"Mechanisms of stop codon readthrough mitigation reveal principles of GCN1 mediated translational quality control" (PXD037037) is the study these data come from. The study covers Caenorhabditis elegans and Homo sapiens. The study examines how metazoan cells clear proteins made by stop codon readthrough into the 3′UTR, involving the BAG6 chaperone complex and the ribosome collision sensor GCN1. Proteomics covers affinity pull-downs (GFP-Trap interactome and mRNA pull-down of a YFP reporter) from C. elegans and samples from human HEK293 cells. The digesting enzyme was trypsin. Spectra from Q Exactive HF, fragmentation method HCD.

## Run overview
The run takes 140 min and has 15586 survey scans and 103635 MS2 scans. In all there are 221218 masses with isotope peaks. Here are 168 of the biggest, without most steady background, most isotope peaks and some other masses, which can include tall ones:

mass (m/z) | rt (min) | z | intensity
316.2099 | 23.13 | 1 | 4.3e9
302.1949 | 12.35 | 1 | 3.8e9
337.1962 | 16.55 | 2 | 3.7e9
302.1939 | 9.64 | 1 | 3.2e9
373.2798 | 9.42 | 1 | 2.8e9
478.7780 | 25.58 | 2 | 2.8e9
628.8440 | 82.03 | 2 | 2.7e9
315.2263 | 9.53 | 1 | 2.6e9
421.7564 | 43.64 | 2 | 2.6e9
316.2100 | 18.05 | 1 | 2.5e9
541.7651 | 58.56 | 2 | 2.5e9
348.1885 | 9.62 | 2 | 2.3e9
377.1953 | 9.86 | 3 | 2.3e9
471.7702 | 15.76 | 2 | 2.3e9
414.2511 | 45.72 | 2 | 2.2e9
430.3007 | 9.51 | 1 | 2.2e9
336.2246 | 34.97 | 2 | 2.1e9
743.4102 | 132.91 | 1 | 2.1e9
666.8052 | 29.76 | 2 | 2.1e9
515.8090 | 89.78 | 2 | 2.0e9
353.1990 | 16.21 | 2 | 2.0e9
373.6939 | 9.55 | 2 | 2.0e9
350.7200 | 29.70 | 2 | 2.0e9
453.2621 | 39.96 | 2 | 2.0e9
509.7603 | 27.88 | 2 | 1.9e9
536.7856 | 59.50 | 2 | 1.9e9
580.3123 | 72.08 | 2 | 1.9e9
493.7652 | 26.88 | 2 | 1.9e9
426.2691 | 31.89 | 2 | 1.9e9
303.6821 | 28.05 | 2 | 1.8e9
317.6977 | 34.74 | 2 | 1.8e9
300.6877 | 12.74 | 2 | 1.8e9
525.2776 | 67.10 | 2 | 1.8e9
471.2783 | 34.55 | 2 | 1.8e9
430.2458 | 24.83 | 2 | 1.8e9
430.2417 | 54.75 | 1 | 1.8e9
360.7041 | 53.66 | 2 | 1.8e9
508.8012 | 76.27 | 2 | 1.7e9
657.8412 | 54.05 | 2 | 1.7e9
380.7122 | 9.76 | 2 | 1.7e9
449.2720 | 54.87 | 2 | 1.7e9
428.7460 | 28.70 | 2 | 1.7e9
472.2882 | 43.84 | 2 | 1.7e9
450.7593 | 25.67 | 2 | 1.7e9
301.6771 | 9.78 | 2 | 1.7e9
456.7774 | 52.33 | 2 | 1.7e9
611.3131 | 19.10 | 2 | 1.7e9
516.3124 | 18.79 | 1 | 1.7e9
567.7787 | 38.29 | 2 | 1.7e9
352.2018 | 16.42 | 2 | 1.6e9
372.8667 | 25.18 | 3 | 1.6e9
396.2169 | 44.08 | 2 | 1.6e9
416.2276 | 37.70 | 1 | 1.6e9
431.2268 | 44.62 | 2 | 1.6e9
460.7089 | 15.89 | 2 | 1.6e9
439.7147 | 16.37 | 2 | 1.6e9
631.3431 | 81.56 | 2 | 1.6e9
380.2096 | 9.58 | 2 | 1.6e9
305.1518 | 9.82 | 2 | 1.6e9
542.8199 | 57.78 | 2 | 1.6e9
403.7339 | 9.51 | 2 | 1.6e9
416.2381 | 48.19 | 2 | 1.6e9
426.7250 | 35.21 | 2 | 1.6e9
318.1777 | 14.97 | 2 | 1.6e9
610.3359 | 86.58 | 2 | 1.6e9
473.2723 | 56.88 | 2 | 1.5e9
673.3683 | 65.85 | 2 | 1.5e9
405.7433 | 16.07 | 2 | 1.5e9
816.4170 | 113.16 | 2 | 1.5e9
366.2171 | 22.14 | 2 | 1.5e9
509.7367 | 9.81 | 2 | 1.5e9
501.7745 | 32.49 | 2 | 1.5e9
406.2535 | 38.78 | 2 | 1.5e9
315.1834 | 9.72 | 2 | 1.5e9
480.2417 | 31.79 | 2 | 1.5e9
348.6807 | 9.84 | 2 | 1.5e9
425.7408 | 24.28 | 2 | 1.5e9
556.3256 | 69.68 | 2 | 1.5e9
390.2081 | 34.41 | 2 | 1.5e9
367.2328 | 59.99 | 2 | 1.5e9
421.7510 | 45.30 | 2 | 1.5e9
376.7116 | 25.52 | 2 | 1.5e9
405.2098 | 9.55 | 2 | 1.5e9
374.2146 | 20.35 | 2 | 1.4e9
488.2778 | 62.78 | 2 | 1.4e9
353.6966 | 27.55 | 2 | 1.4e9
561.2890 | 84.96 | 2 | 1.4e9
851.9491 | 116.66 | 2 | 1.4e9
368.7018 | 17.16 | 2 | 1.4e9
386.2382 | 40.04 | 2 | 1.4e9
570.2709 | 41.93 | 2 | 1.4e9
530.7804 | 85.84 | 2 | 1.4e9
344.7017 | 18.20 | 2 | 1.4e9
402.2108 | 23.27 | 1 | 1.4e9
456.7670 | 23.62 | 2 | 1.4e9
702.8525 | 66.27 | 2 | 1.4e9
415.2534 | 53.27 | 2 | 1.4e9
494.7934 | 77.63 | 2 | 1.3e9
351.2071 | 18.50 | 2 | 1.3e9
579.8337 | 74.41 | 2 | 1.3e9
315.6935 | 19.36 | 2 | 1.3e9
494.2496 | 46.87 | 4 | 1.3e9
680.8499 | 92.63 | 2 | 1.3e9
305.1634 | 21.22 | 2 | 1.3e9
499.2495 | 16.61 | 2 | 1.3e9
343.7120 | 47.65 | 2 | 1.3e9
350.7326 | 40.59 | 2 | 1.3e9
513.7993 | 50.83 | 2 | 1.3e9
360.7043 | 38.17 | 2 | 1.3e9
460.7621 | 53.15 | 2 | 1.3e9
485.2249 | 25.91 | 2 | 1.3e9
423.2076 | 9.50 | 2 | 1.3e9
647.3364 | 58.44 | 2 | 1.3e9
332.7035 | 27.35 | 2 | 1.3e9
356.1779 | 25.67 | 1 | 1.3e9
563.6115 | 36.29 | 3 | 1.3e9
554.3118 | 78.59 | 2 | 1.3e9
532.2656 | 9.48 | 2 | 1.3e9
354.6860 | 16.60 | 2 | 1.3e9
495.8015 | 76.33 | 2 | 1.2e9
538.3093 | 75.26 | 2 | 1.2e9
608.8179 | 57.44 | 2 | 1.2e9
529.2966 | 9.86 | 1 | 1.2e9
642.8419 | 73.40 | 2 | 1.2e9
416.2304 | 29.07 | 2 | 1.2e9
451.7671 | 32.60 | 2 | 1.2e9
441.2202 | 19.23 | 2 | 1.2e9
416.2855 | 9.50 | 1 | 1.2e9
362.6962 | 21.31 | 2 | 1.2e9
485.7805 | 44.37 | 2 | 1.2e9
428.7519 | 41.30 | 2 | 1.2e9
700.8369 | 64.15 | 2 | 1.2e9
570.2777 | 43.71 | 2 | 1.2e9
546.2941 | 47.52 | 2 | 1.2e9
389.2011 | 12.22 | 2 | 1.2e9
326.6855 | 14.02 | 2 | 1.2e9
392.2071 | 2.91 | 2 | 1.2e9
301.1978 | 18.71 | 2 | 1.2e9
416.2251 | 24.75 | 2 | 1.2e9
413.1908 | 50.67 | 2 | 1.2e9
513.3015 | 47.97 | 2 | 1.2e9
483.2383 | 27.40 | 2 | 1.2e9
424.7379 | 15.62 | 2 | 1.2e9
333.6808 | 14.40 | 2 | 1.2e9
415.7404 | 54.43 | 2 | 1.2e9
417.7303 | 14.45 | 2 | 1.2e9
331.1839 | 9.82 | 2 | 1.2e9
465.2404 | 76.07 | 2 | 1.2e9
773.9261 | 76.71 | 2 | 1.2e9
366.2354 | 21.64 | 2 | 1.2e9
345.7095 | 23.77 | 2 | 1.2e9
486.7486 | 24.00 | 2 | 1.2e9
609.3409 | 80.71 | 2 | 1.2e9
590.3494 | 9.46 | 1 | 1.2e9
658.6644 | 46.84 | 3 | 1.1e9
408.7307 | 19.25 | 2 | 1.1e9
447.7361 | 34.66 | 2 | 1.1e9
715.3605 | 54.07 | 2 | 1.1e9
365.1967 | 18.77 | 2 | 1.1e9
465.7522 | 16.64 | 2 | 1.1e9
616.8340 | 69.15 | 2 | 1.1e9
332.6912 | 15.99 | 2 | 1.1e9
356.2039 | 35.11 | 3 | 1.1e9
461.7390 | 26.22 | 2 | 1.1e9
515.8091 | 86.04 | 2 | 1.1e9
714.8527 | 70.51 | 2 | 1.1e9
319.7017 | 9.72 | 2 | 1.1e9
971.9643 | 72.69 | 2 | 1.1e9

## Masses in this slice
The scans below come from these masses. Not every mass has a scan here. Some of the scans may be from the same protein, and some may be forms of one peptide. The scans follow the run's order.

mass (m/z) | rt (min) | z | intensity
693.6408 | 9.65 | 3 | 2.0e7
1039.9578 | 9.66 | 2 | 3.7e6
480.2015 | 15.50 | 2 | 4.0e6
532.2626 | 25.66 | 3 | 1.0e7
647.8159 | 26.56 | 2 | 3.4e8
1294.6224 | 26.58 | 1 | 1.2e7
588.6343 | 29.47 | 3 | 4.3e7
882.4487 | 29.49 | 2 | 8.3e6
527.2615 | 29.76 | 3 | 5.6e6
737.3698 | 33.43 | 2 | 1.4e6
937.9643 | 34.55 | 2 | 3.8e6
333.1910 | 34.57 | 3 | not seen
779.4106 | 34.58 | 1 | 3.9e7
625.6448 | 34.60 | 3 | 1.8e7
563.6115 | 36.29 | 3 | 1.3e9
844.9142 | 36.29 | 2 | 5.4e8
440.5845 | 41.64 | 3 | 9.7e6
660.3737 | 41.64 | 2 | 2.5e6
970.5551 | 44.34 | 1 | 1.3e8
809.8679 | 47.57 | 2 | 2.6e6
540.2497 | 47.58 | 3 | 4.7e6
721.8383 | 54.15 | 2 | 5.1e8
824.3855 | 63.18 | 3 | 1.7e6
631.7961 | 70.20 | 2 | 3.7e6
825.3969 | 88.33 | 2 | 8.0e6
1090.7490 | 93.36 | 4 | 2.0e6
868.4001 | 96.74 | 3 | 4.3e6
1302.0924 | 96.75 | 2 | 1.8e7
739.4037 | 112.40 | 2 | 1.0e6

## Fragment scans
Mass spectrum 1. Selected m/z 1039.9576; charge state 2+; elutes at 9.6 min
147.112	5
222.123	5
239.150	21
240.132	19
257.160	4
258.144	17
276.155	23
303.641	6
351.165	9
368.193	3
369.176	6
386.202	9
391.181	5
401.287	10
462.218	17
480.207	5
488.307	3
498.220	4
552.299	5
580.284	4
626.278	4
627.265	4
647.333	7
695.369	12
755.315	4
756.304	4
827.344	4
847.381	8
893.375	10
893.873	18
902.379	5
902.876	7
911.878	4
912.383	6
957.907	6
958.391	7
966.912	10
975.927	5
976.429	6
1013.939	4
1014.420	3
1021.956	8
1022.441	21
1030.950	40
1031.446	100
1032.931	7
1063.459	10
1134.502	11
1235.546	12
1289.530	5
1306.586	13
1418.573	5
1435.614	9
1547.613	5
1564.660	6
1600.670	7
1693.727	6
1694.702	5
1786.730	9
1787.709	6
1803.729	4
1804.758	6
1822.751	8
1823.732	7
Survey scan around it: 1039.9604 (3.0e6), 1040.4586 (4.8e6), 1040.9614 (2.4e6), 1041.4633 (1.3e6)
Ranked matches:
1. QKEEEEATASERNDADEK | 0.99
Identified fragments: 147.112 (y1+), 239.150 (b2-H2O+), 240.132 (b2-NH3+), 257.160 (b2+), 258.144 (y2-H2O+), 276.155 (y2+), 368.193 (b3-H2O+), 369.176 (b3-NH3+), 386.202 (b3+), 391.181 (y3+), 462.218 (y4+), 498.220 (b4-NH3+), 626.278 (b5-H2O+), 627.265 (b5-NH3+), 755.315 (b6-H2O+), 756.304 (b6-NH3+), 827.344 (b7-NH3+), 847.381 (y7+), 893.375 (b16-H2O++), 893.873 (b16-NH3++), 902.379 (b16++), 902.876 (y16-H2O++), 911.878 (y16++), 912.383 (y16++ M+1), 957.907 (b17-H2O++), 958.391 (b17-NH3++), 966.912 (b17++), 975.927 (y17++), 976.429 (y8+), 1030.950 (parent-H2O++), 1031.446 (parent-NH3++), 1063.459 (y9+), 1134.502 (y10+), 1235.546 (y11+), 1306.586 (y12+), 1435.614 (y13+), 1564.660 (y14+), 1600.670 (b14-NH3+), 1786.730 (b16-NH3+), 1804.758 (y16-H2O+), 1822.751 (y16+)

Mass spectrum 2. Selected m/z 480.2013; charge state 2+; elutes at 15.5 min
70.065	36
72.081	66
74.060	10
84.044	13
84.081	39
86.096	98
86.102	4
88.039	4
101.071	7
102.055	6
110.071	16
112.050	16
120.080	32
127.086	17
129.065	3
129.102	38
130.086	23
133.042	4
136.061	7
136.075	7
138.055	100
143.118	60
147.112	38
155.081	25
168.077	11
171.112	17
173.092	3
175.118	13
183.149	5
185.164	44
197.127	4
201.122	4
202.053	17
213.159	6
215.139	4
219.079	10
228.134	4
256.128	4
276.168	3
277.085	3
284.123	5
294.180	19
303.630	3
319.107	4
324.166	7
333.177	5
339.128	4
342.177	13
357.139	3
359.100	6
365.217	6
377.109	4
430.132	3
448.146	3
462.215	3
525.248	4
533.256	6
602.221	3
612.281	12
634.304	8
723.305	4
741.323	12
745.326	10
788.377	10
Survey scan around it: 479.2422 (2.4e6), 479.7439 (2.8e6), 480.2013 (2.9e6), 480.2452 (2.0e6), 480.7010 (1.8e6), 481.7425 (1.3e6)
Ranked matches:
1. AM[Oxidation]ESC[Carbamidomethyl]AFK | 0.99
Identified fragments: 84.044 (Imm-E-H2O), 84.081 (Imm-K-NH3), 102.055 (Imm-E), 120.080 (Imm-F), 129.102 (y1-H2O+), 130.086 (y1-NH3+), 133.042 (Imm-C(cam)), 147.112 (y1+), 155.081 (b2-CH4SO+), 219.079 (b2+), 276.168 (y2-H2O+), 284.123 (b3-CH4SO+), 294.180 (y2+), 365.217 (y3+), 525.248 (y4+), 602.221 (b6-CH4SO+), 612.281 (y5+), 723.305 (y6-H2O+), 741.323 (y6+)

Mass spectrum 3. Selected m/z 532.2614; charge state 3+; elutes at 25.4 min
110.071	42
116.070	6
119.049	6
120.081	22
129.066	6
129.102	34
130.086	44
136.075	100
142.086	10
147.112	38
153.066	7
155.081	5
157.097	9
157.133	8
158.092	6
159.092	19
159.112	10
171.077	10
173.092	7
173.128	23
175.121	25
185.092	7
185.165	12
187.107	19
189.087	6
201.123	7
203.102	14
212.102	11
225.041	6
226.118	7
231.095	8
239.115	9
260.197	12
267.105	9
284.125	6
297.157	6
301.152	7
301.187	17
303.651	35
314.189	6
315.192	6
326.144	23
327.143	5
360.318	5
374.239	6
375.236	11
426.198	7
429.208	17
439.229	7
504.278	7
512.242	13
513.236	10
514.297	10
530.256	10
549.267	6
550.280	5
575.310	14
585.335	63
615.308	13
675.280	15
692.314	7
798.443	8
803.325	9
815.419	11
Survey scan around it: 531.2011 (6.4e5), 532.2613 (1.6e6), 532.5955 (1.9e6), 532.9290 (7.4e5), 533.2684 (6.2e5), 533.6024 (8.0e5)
Ranked matches:
1. NK[Carboxymethyl]QTYSTEPNNLK | 0.75
2. other | 0.25
Identified fragments: 129.102 (y1-H2O+), 130.086 (y1-NH3+), 136.075 (Imm-Y), 147.112 (y1+), 260.197 (y2+), 284.125 (b2-NH3+), 301.152 (b2+), 326.144 (internal-PNN), 374.239 (y3+), 429.208 (b3+), 439.229 (internal-PNNL), 512.242 (b4-H2O+), 530.256 (b4+), 585.335 (y5+), 815.419 (y7+)

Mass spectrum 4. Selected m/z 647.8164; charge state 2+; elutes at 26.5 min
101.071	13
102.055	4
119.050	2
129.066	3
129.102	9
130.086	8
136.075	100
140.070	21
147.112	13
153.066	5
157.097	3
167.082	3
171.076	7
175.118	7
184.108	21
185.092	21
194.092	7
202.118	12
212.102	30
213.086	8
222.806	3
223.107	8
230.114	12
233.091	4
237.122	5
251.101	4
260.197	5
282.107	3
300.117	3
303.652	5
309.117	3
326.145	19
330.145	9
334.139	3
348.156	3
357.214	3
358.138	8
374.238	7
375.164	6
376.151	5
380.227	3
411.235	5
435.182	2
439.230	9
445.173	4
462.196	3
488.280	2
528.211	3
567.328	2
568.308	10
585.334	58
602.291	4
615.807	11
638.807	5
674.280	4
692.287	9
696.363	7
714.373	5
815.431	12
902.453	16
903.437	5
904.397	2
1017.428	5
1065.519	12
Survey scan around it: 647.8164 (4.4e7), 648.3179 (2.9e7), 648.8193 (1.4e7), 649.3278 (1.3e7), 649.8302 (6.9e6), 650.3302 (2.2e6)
Ranked matches:
1. QTYSTEPNNLK | 0.99
Identified fragments: 101.071 (a1+), 102.055 (Imm-E), 129.102 (y1-H2O+), 130.086 (y1-NH3+), 136.075 (Imm-Y), 147.112 (y1+), 202.118 (a2+), 212.102 (b2-H2O+), 213.086 (b2-NH3+), 223.107 (internal-YS-CO), 230.114 (b2+), 233.091 (internal-YS-H2O), 251.101 (internal-YS), 260.197 (y2+), 326.145 (internal-PNN), 357.214 (y3-NH3+), 374.238 (y3+), 375.164 (b3-H2O+), 376.151 (b3-NH3+), 439.230 (internal-PNNL), 462.196 (b4-H2O+), 488.280 (y4+), 568.308 (y5-NH3+), 585.334 (y5+), 638.807 (parent-H2O++), 692.287 (b6-H2O+), 696.363 (y6-H2O+), 714.373 (y6+), 815.431 (y7+), 902.453 (y8+), 1017.428 (b9-H2O+), 1065.519 (y9+)

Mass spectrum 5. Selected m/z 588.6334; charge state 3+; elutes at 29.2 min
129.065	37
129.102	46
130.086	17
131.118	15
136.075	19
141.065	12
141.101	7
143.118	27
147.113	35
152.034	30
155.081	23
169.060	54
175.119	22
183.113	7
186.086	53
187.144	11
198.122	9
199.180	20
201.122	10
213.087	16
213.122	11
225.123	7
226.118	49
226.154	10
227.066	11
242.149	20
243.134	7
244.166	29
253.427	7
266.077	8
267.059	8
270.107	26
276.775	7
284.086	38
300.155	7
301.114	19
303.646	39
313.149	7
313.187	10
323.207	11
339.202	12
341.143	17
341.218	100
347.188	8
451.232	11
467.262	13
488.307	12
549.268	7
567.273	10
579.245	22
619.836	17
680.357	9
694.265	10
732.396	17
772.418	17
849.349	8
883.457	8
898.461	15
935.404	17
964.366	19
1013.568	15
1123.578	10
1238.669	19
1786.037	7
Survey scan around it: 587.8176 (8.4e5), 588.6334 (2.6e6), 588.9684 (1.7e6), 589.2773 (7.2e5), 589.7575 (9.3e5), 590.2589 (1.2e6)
Ranked matches:
1. GQDPGAPQLQSESKPPK | 0.99
Identified fragments: 129.102 (y1-H2O+), 130.086 (y1-NH3+), 147.113 (y1+), 169.060 (b2-NH3+), 186.086 (b2+), 226.118 (internal-PGA), 226.154 (y2-H2O+), 244.166 (y2+), 270.107 (internal-DPG), 284.086 (b3-NH3+), 301.114 (b3+), 313.187 (internal-SKP), 323.207 (y3-H2O+), 339.202 (internal-PQL), 341.143 (internal-QDP), 341.218 (y3+), 451.232 (internal-PGAPQ), 467.262 (internal-PQLQ), 619.836 (y11++), 732.396 (y14++), 772.418 (y7+), 883.457 (y8-NH3+), 1013.568 (y9+), 1238.669 (y11+)

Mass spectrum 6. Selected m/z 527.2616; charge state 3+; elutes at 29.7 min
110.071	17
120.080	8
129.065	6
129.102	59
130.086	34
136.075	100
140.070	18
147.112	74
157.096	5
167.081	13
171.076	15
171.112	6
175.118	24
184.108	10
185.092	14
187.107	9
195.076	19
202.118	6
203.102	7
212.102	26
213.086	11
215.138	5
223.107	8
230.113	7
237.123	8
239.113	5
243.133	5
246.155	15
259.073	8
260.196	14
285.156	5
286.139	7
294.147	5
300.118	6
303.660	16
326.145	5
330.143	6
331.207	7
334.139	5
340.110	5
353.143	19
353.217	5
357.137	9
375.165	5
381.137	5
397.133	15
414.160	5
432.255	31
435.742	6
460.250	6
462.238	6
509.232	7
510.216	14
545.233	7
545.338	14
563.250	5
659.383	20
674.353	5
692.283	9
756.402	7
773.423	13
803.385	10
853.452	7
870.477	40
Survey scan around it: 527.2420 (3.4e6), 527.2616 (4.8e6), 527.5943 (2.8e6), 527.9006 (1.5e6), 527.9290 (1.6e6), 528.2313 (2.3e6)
Against scan 4, this peptide measures about 285.14 Da heavier. The peaks in common include scan 4's b2+. Shifted by that mass: scan 4's y1+ to 432.255 (y3+ here), y2+ to 545.338 (y4+ here), y3+ to 659.383 (y5+ here), y4+ to 773.423 (y6+ here), y5+ to 870.477 (y7+ here).
Ranked matches:
1. QTYSTEPNNLK[Carboxymethyl]AR | 0.75
2. other | 0.25
Identified fragments: 136.075 (Imm-Y), 175.118 (y1+), 202.118 (a2+), 212.102 (b2-H2O+), 213.086 (b2-NH3+), 230.113 (b2+), 246.155 (y2+), 326.145 (internal-PNN), 375.165 (b3-H2O+), 432.255 (y3+), 435.742 (y7++), 545.338 (y4+), 563.250 (b5-H2O+), 659.383 (y5+), 692.283 (b6-H2O+), 756.402 (y6-NH3+), 773.423 (y6+), 853.452 (y7-NH3+), 870.477 (y7+)

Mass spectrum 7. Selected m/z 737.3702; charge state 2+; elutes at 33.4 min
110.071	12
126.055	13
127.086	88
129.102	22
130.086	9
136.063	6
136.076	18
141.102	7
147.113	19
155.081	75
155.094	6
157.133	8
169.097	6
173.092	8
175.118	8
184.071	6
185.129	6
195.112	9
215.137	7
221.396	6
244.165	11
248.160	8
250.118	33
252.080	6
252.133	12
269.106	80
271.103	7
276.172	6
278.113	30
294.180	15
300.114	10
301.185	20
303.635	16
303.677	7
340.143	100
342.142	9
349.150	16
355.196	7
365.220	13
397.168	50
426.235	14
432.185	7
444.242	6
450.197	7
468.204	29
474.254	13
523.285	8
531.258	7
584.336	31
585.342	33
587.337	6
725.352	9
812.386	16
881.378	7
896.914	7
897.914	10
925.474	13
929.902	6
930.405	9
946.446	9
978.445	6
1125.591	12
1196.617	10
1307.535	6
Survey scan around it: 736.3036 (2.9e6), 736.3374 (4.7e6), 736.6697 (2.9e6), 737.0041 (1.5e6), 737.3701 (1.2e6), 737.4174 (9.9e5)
Ranked matches:
1. NYATVISHNPETK | 0.99
Identified fragments: 110.071 (Imm-H), 129.102 (y1-H2O+), 130.086 (y1-NH3+), 136.076 (Imm-Y), 147.113 (y1+), 248.160 (y2+), 250.118 (a2+), 278.113 (b2+), 349.150 (b3+), 432.185 (b4-H2O+), 450.197 (b4+), 474.254 (y4+), 531.258 (b5-H2O+), 725.352 (y6+), 812.386 (y7+), 925.474 (y8+), 1125.591 (y10+), 1196.617 (y11+)

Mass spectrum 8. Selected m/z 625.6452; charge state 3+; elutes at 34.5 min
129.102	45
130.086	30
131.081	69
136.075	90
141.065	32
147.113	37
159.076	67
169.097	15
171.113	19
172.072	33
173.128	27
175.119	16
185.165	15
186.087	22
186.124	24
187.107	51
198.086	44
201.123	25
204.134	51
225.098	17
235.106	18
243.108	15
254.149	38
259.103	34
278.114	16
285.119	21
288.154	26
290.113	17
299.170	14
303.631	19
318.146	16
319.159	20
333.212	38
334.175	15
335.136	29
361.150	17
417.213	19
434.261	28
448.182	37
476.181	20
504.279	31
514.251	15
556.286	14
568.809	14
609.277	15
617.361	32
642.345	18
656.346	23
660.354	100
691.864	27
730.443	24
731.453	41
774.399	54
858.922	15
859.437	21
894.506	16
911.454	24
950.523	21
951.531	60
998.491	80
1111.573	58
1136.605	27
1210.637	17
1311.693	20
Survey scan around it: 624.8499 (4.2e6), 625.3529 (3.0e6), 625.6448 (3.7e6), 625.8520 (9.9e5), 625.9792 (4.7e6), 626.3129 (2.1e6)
Ranked matches:
1. ASGNYATVISHNPETK[Carboxymethyl]K | 0.75
2. other | 0.25
Identified fragments: 129.102 (y1-H2O+), 130.086 (y1-NH3+), 131.081 (a2+), 136.075 (Imm-Y), 141.065 (b2-H2O+), 147.113 (y1+), 159.076 (b2+), 172.072 (internal-GN), 173.128 (internal-TV-CO), 198.086 (b3-H2O+), 201.123 (internal-TV), 225.098 (internal-SH), 235.106 (internal-YA), 259.103 (internal-SGN), 278.114 (internal-NY), 288.154 (internal-TK[Carboxymethyl]), 333.212 (y2+), 335.136 (internal-GNY), 434.261 (y3+), 476.181 (b5-NH3+), 514.251 (internal-PETK[Carboxymethyl]), 556.286 (y9++), 642.345 (y5-H2O+), 656.346 (y11++), 660.354 (y5+), 691.864 (y12++), 774.399 (y6+), 858.922 (y15++), 859.437 (b9-H2O+), 911.454 (y7+), 998.491 (y8+), 1111.573 (y9+), 1210.637 (y10+), 1311.693 (y11+)

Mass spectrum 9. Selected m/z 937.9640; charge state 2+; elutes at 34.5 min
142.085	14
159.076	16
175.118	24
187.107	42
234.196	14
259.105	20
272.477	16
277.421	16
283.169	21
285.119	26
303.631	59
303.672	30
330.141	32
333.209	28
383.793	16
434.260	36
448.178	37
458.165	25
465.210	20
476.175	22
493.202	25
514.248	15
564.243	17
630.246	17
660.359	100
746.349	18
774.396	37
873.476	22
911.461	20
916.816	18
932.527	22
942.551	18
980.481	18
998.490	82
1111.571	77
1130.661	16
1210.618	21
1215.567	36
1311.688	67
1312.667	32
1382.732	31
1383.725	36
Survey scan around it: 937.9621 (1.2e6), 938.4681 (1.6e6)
Ranked matches:
1. ASGNYATVISHNPETK[Carboxymethyl]K | 0.55
2. ASGNYATVISHNPETKK[Carboxymethyl] | 0.15
3. other | 0.30
Identified fragments, assuming the first: 159.076 (b2+), 259.105 (internal-SGN), 330.141 (b4+), 333.209 (y2+), 434.260 (y3+), 465.210 (a5+), 476.175 (b5-NH3+), 493.202 (b5+), 514.248 (internal-PETK[Carboxymethyl]), 564.243 (b6+), 660.359 (y5+), 746.349 (b8-H2O+), 774.396 (y6+), 911.461 (y7+), 980.481 (y8-H2O+), 998.490 (y8+), 1111.571 (y9+), 1215.567 (b12+), 1311.688 (y11+), 1382.732 (y12+), 1383.725 (y12+ M+1)

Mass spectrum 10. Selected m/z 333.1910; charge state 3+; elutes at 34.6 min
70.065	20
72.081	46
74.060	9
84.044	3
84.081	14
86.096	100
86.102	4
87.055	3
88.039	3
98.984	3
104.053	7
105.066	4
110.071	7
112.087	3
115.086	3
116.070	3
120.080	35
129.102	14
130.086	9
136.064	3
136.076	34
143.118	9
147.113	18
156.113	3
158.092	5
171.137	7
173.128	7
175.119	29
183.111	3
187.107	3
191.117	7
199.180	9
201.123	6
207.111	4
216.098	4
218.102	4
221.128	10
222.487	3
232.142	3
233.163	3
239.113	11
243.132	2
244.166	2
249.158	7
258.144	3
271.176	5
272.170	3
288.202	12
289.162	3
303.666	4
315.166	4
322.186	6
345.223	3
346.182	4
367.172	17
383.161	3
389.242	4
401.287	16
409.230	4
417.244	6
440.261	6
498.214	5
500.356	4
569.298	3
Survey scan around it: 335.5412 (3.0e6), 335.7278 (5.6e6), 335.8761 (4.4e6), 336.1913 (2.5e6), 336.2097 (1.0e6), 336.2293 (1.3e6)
Ranked matches:
1. THQMVLLR | 0.99
Identified fragments: 72.081 (Imm-V), 74.060 (a1+), 84.044 (Imm-Q-NH3), 86.096 (Imm-L/I), 104.053 (Imm-M), 110.071 (Imm-H), 112.087 (Imm-R-NH3), 158.092 (y1-NH3+), 175.119 (y1+), 239.113 (b2+), 271.176 (y2-NH3+), 288.202 (y2+), 367.172 (b3+), 401.287 (y3+), 498.214 (b4+), 500.356 (y4+)

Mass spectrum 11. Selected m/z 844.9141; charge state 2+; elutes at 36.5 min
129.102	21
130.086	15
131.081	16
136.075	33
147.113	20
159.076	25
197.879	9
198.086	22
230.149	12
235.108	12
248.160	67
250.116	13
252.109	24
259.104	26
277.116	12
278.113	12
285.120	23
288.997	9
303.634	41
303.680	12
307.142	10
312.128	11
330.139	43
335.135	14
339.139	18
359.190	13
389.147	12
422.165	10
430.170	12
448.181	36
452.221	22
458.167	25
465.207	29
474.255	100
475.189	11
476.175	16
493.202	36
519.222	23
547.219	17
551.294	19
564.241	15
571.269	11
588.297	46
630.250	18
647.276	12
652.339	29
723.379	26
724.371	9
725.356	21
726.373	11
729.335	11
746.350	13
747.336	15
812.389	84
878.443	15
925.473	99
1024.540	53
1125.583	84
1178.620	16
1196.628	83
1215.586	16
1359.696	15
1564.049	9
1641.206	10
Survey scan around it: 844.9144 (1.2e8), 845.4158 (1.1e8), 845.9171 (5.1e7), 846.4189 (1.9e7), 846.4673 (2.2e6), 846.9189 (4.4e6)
Against scan 7, this peptide measures about 215.09 Da heavier. Shared peaks include scan 7's y1+, y2+, y4+, y6+, y7+, y8+, y10+ and y11+. Moved by the same mass: scan 7's b2+ to 493.202 (b5+ here), b3+ to 564.241 (b6+ here).
Ranked matches:
1. ASGNYATVISHNPETK | 0.99
Identified fragments: 129.102 (y1-H2O+), 130.086 (y1-NH3+), 131.081 (a2+), 136.075 (Imm-Y), 147.113 (y1+), 159.076 (b2+), 198.086 (b3-H2O+), 230.149 (y2-H2O+), 235.108 (internal-YA), 248.160 (y2+), 250.116 (internal-NY-CO), 252.109 (internal-HN), 259.104 (internal-SGN), 278.113 (internal-NY), 312.128 (b4-H2O+), 330.139 (b4+), 335.135 (internal-GNY), 339.139 (internal-SHN), 359.190 (y3-H2O+), 422.165 (internal-SGNY), 452.221 (internal-ISHN), 465.207 (a5+), 474.255 (y4+), 475.189 (b5-H2O+), 476.175 (b5-NH3+), 493.202 (b5+), 547.219 (b6-NH3+), 564.241 (b6+), 571.269 (y5-NH3+), 588.297 (y5+), 647.276 (b7-H2O+), 725.356 (y6+), 746.350 (b8-H2O+), 747.336 (b8-NH3+), 812.389 (y7+), 925.473 (y8+), 1024.540 (y9+), 1125.583 (y10+), 1178.620 (y11-H2O+), 1196.628 (y11+), 1215.586 (b12+), 1359.696 (y12+)

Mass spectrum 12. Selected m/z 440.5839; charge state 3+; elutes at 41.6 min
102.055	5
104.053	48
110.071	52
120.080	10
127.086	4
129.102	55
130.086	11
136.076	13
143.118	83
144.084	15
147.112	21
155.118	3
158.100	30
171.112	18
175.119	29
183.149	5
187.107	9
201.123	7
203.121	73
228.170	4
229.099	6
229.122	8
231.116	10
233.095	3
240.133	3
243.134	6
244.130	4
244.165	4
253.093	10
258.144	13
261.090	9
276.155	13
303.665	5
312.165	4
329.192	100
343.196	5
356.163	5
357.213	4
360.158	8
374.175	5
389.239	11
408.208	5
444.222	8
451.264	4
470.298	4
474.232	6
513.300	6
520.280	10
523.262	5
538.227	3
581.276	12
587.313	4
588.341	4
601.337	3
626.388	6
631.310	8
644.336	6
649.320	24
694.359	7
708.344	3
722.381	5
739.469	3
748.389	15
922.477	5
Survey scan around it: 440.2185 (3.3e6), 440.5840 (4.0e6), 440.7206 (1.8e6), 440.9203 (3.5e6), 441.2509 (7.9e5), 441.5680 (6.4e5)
Ranked matches:
1. GIVKDIIHDPGR | 0.85
2. GLVKDIIHDPGR | 0.15
Identified fragments, assuming the first: 110.071 (Imm-H), 143.118 (a2+), 171.112 (b2+), 175.119 (y1+), 312.165 (y3-NH3+), 329.192 (y3+), 343.196 (internal-VKD), 357.213 (internal-KDI), 444.222 (y4+), 470.298 (internal-KDII), 513.300 (b5+), 581.276 (y5+), 626.388 (b6+), 694.359 (y6+), 739.469 (b7+), 922.477 (y8+)

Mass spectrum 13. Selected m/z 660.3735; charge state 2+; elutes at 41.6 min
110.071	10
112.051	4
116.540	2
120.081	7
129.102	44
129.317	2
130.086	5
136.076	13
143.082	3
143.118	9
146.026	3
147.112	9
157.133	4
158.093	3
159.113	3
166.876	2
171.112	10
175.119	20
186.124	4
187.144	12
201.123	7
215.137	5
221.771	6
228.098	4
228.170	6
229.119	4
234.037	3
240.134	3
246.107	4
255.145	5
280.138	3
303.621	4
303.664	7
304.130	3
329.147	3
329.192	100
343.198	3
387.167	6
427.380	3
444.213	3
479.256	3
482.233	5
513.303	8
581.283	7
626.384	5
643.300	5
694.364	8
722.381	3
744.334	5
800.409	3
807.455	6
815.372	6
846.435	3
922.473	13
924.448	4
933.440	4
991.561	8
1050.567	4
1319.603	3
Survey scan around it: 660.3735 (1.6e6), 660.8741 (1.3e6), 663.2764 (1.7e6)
Same neutral mass as scan 12, at another charge and at about the same time. The peaks in common include that scan's b5+, b6+, y1+, y3+, y4+, y5+, y6+ and y8+.
Ranked matches:
1. GIVKDIIHDPGR | 0.85
2. GLVKDIIHDPGR | 0.15
Identified fragments, assuming the first: 110.071 (Imm-H), 143.118 (a2+), 158.093 (y1-NH3+), 171.112 (b2+), 175.119 (y1+), 201.123 (internal-DI-CO), 228.170 (internal-VK), 229.119 (internal-DI), 329.192 (y3+), 343.198 (internal-VKD), 444.213 (y4+), 513.303 (b5+), 581.283 (y5+), 626.384 (b6+), 694.364 (y6+), 807.455 (y7+), 922.473 (y8+), 991.561 (b9+), 1050.567 (y9+)

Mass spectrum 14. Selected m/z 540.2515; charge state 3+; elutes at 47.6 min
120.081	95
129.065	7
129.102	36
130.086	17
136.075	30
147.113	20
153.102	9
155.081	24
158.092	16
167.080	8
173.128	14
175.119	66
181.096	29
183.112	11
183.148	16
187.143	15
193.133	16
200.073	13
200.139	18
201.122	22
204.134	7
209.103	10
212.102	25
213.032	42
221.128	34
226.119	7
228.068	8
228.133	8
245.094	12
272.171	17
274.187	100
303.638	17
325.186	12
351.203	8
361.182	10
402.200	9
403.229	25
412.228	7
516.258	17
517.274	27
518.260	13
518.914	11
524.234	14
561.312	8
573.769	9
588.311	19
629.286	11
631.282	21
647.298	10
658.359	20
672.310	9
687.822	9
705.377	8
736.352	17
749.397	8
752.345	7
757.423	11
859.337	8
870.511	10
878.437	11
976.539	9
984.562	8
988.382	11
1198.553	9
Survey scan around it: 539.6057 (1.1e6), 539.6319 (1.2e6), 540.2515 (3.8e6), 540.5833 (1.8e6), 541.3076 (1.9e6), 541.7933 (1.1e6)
Ranked matches:
1. M[Oxidation]PLDDLDREDEVR | 0.99
Identified fragments: 158.092 (y1-NH3+), 175.119 (y1+), 181.096 (b2-CH4SO+), 245.094 (b2+), 274.187 (y2+), 402.200 (y6++), 403.229 (y3+), 516.258 (y8++), 518.260 (y4+), 518.914 (parent-CH4SO+++), 524.234 (b5-CH4SO+), 573.769 (y9++), 629.286 (y5-H2O+), 631.282 (y10++), 647.298 (y5+), 687.822 (y11++), 736.352 (y12++), 752.345 (b7-CH4SO+)

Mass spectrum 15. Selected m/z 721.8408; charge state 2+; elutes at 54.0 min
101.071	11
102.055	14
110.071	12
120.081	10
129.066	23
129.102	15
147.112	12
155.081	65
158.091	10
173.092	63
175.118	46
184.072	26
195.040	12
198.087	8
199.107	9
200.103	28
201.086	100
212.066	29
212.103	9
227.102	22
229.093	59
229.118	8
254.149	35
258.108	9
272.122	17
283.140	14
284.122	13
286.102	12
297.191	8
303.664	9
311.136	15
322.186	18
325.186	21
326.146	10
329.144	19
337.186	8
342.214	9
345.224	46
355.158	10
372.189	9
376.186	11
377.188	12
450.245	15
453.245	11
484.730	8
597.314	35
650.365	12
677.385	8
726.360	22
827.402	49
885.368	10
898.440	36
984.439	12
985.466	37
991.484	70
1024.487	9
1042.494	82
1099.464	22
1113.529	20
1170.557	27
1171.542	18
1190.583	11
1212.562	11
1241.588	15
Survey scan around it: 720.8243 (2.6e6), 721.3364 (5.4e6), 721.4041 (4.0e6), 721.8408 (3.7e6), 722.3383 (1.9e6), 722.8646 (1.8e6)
Ranked matches: unassigned

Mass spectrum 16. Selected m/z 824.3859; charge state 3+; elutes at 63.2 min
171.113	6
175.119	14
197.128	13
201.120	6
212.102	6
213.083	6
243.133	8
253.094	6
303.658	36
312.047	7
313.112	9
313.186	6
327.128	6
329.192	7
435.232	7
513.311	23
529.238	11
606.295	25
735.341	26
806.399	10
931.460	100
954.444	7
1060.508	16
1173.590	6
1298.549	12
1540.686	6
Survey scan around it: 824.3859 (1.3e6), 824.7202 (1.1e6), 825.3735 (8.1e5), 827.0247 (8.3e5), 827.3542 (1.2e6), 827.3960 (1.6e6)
Ranked matches:
1. LYHDPNVN[Deamidated]GGTELEPVEGNPYR | 0.75
2. LYHDPN[Deamidated]VNGGTELEPVEGNPYR | 0.10
Identified fragments, assuming the first: 175.119 (y1+), 197.128 (internal-PV), 212.102 (internal-PN), 243.133 (internal-EL), 253.094 (internal-HD), 303.658 (y5++), 327.128 (internal-DPN), 435.232 (y3+), 529.238 (b4+), 606.295 (y5+), 735.341 (y6+), 931.460 (y8+), 954.444 (b8+), 1060.508 (y9+), 1173.590 (y10+), 1298.549 (b12+), 1540.686 (b14+)

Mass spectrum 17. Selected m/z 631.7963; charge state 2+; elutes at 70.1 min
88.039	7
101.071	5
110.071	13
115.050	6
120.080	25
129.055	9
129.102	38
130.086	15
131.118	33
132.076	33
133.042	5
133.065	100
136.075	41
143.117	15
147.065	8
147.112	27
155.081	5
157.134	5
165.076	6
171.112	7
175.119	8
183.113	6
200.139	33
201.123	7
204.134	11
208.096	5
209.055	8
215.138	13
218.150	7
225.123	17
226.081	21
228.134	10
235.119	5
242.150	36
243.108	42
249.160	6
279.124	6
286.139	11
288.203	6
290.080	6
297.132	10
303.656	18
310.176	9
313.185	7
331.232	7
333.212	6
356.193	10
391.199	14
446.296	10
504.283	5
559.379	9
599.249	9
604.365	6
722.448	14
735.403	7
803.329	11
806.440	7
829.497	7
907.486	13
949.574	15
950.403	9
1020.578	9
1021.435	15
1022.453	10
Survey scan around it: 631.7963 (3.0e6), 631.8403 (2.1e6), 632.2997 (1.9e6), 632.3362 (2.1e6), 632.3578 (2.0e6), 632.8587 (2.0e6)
Ranked matches:
1. LQAFGFC[Carbamidomethyl]EYK | 0.99
Identified fragments: 101.071 (Imm-Q), 120.080 (Imm-F), 129.102 (y1-H2O+), 130.086 (y1-NH3+), 133.042 (Imm-C(cam)), 136.075 (Imm-Y), 147.112 (y1+), 225.123 (b2-NH3+), 242.150 (b2+), 310.176 (y2+), 313.185 (b3+), 599.249 (y4+), 803.329 (y6+), 950.403 (y7+), 1021.435 (y8+)
Another precursor seems to contribute: NQLTAMSSVLAK/2 at m/z 631.84, with 218.150 (y2+), 243.108 (b2+), 331.232 (y3+), 356.193 (b3+), 604.365 (y6+), 735.403 (y7+), 806.440 (y8+), 907.486 (y9+), 1020.578 (y10+)

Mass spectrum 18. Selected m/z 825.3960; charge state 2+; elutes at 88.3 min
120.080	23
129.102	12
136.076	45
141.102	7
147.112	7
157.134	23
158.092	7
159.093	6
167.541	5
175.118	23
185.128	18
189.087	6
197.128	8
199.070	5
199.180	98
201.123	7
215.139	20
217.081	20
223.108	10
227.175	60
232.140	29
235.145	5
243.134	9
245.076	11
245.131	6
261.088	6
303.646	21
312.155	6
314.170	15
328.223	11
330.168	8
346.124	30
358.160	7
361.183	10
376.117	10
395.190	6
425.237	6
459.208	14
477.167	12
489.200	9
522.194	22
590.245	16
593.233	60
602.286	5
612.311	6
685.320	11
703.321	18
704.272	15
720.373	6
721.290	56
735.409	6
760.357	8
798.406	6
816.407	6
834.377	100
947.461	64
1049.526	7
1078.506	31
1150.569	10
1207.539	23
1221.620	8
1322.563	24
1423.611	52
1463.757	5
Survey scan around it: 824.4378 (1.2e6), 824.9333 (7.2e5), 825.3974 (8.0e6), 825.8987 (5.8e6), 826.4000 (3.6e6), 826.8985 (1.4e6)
Ranked matches: unassigned

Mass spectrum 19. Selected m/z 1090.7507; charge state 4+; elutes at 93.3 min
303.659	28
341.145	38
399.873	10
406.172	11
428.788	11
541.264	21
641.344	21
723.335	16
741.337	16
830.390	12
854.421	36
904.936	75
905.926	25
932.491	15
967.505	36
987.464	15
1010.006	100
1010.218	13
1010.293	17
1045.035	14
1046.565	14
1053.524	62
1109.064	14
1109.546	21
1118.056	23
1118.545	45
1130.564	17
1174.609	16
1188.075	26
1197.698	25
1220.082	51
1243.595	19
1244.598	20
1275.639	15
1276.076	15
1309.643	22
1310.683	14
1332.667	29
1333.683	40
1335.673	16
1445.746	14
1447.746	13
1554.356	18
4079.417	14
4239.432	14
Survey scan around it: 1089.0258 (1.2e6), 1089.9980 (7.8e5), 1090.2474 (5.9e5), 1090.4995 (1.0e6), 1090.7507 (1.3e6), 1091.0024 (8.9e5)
Ranked matches:
1. IPQDSIAEIYNQC[Carbamidomethyl]EEQGM[Oxidation]ESPLPAEDDNAIREHLC[Carbamidomethyl]IR as its M+3 isotope | 0.85
2. other | 0.15
Identified fragments: 341.145 (internal-PQD), 406.172 (internal-YNQ), 541.264 (b5+), 641.344 (y10++), 854.421 (b8+), 904.936 (y15++), 967.505 (b9+), 1010.006 (y17++), 1053.524 (y18++), 1109.546 (y19-NH3++), 1118.056 (y19++), 1130.564 (b10+), 1188.075 (y21-CH4SO++), 1220.082 (y21++), 1244.598 (b11+)

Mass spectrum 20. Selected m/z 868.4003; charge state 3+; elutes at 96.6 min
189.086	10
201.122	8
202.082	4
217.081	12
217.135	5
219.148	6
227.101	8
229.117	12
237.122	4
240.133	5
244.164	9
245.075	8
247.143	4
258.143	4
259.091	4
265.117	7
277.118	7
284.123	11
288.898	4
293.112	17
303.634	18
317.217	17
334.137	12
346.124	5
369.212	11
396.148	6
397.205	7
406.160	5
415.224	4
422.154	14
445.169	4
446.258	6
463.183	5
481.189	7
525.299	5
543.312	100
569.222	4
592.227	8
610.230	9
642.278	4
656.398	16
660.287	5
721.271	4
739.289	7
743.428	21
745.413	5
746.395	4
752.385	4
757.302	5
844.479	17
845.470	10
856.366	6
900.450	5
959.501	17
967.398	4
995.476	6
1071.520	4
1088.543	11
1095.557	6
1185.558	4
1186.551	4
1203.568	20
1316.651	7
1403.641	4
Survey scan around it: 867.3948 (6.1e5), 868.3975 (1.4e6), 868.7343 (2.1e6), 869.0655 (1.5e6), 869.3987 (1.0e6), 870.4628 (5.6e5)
Ranked matches:
1. STYEEFVEGTGSLDEDTSLPEGLK | 0.99
Identified fragments: 189.086 (b2+), 201.122 (internal-SL), 217.081 (internal-DT), 219.148 (internal-FV-CO), 227.101 (internal-PE), 229.117 (internal-VE), 237.122 (internal-TY-CO), 240.133 (internal-GSL-H2O), 245.075 (internal-DE), 247.143 (internal-FV), 258.143 (internal-GSL), 259.091 (internal-EE), 265.117 (internal-TY), 277.118 (internal-EF), 284.123 (internal-PEG), 293.112 (internal-YE), 317.217 (y3+), 334.137 (b3-H2O+), 346.124 (internal-EDT), 397.205 (internal-LPEG), 406.160 (internal-EEF), 422.154 (internal-YEE), 446.258 (y4+), 463.183 (b4-H2O+), 481.189 (b4+), 525.299 (y5-H2O+), 543.312 (y5+), 569.222 (internal-YEEF), 592.227 (b5-H2O+), 610.230 (b5+), 656.398 (y6+), 739.289 (b6-H2O+), 743.428 (y7+), 757.302 (b6+), 844.479 (y8+), 856.366 (b7+), 959.501 (y9+), 967.398 (b8-H2O+), 1071.520 (y10-NH3+), 1088.543 (y10+), 1185.558 (y11-H2O+), 1186.551 (y11-NH3+), 1203.568 (y11+), 1316.651 (y12+)

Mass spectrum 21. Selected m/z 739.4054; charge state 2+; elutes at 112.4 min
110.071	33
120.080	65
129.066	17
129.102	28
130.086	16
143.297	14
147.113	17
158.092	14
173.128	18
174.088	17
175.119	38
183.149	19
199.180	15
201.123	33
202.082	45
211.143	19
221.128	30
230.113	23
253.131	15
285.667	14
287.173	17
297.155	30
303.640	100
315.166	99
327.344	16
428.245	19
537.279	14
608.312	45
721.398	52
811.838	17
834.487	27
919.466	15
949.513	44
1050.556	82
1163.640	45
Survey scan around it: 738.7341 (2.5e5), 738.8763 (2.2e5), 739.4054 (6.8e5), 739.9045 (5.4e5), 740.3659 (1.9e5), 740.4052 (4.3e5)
Ranked matches:
1. NSLLTDIIAAYQR | 0.99
Identified fragments: 158.092 (y1-NH3+), 173.128 (internal-SL-CO), 174.088 (a2+), 175.119 (y1+), 201.123 (internal-SL), 202.082 (b2+), 287.173 (a3+), 297.155 (b3-H2O+), 315.166 (b3+), 428.245 (b4+), 537.279 (y4+), 608.312 (y5+), 721.398 (y6+), 834.487 (y7+), 949.513 (y8+), 1050.556 (y9+), 1163.640 (y10+)

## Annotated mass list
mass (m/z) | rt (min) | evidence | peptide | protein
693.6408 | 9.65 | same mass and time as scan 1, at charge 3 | QKEEEEATASERNDADEK | GPATCH4
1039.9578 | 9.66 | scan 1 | QKEEEEATASERNDADEK | GPATCH4
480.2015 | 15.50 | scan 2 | AM[Oxidation]ESC[Carbamidomethyl]AFK | TIMM22
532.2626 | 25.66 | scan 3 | NK[Carboxymethyl]QTYSTEPNNLK (uncertain) | RPL28, if the peptide is right
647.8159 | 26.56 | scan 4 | QTYSTEPNNLK | RPL28
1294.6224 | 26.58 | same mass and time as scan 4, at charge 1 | QTYSTEPNNLK | RPL28
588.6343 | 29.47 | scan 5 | GQDPGAPQLQSESKPPK | GPATCH4
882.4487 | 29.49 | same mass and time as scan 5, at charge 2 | GQDPGAPQLQSESKPPK | GPATCH4
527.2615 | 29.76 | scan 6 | QTYSTEPNNLK[Carboxymethyl]AR (uncertain) | RPL28, if the peptide is right
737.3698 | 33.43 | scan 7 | NYATVISHNPETK | RPL8
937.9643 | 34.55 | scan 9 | ASGNYATVISHNPETK[Carboxymethyl]K (uncertain) | RPL8, if the peptide is right
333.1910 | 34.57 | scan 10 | THQMVLLR | NUP107
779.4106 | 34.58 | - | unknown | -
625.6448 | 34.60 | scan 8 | ASGNYATVISHNPETK[Carboxymethyl]K (uncertain) | RPL8, if the peptide is right
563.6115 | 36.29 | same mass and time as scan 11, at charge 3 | ASGNYATVISHNPETK | RPL8
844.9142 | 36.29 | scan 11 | ASGNYATVISHNPETK | RPL8
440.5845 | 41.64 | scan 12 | GIVKDIIHDPGR | RPL8 (or a close relative)
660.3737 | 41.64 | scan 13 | GIVKDIIHDPGR | RPL8 (or a close relative)
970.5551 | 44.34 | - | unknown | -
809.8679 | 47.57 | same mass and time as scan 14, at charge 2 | M[Oxidation]PLDDLDREDEVR | NUP107
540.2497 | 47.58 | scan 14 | M[Oxidation]PLDDLDREDEVR | NUP107
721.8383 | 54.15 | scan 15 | unknown | -
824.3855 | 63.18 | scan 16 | LYHDPNVN[Deamidated]GGTELEPVEGNPYR (site uncertain) | NUP107
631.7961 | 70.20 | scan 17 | LQAFGFC[Carbamidomethyl]EYK | RBM25
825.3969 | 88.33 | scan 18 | unknown | -
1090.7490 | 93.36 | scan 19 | IPQDSIAEIYNQC[Carbamidomethyl]EEQGM[Oxidation]ESPLPAEDDNAIREHLC[Carbamidomethyl]IR as its M+3 isotope | NUP107
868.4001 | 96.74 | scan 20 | STYEEFVEGTGSLDEDTSLPEGLK | AFG3L2
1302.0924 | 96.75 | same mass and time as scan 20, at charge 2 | STYEEFVEGTGSLDEDTSLPEGLK | AFG3L2
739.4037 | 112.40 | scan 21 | NSLLTDIIAAYQR | AFG3L2

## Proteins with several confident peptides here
- Scans 1 and 5: 2 peptides of G patch domain-containing protein 4 (GPATCH4, Q5T3I0, Homo sapiens). These scans cover residues 187-203 and 211-228 of its 446 residues.
- Scans 7, 11, 12 and 13: 3 peptides of Large ribosomal subunit protein uL2 (RPL8, P62917, Homo sapiens). These scans cover residues 43-54 and 129-144 of its 257 residues. 1 of the peptides could also come from a close relative. Scans 8 and 9 may belong here too.
- Scans 10, 14, 16 and 19: 4 peptides of Nuclear pore complex protein Nup107 (NUP107, P57740, Homo sapiens). These scans cover residues 333-345, 383-404, 715-751 and 843-850 of its 925 residues.
- Scans 20 and 21: 2 peptides of Mitochondrial inner membrane m-AAA protease component AFG3L2 (AFG3L2, Q9Y4W6, Homo sapiens). These scans cover residues 52-64 and 754-777 of its 797 residues.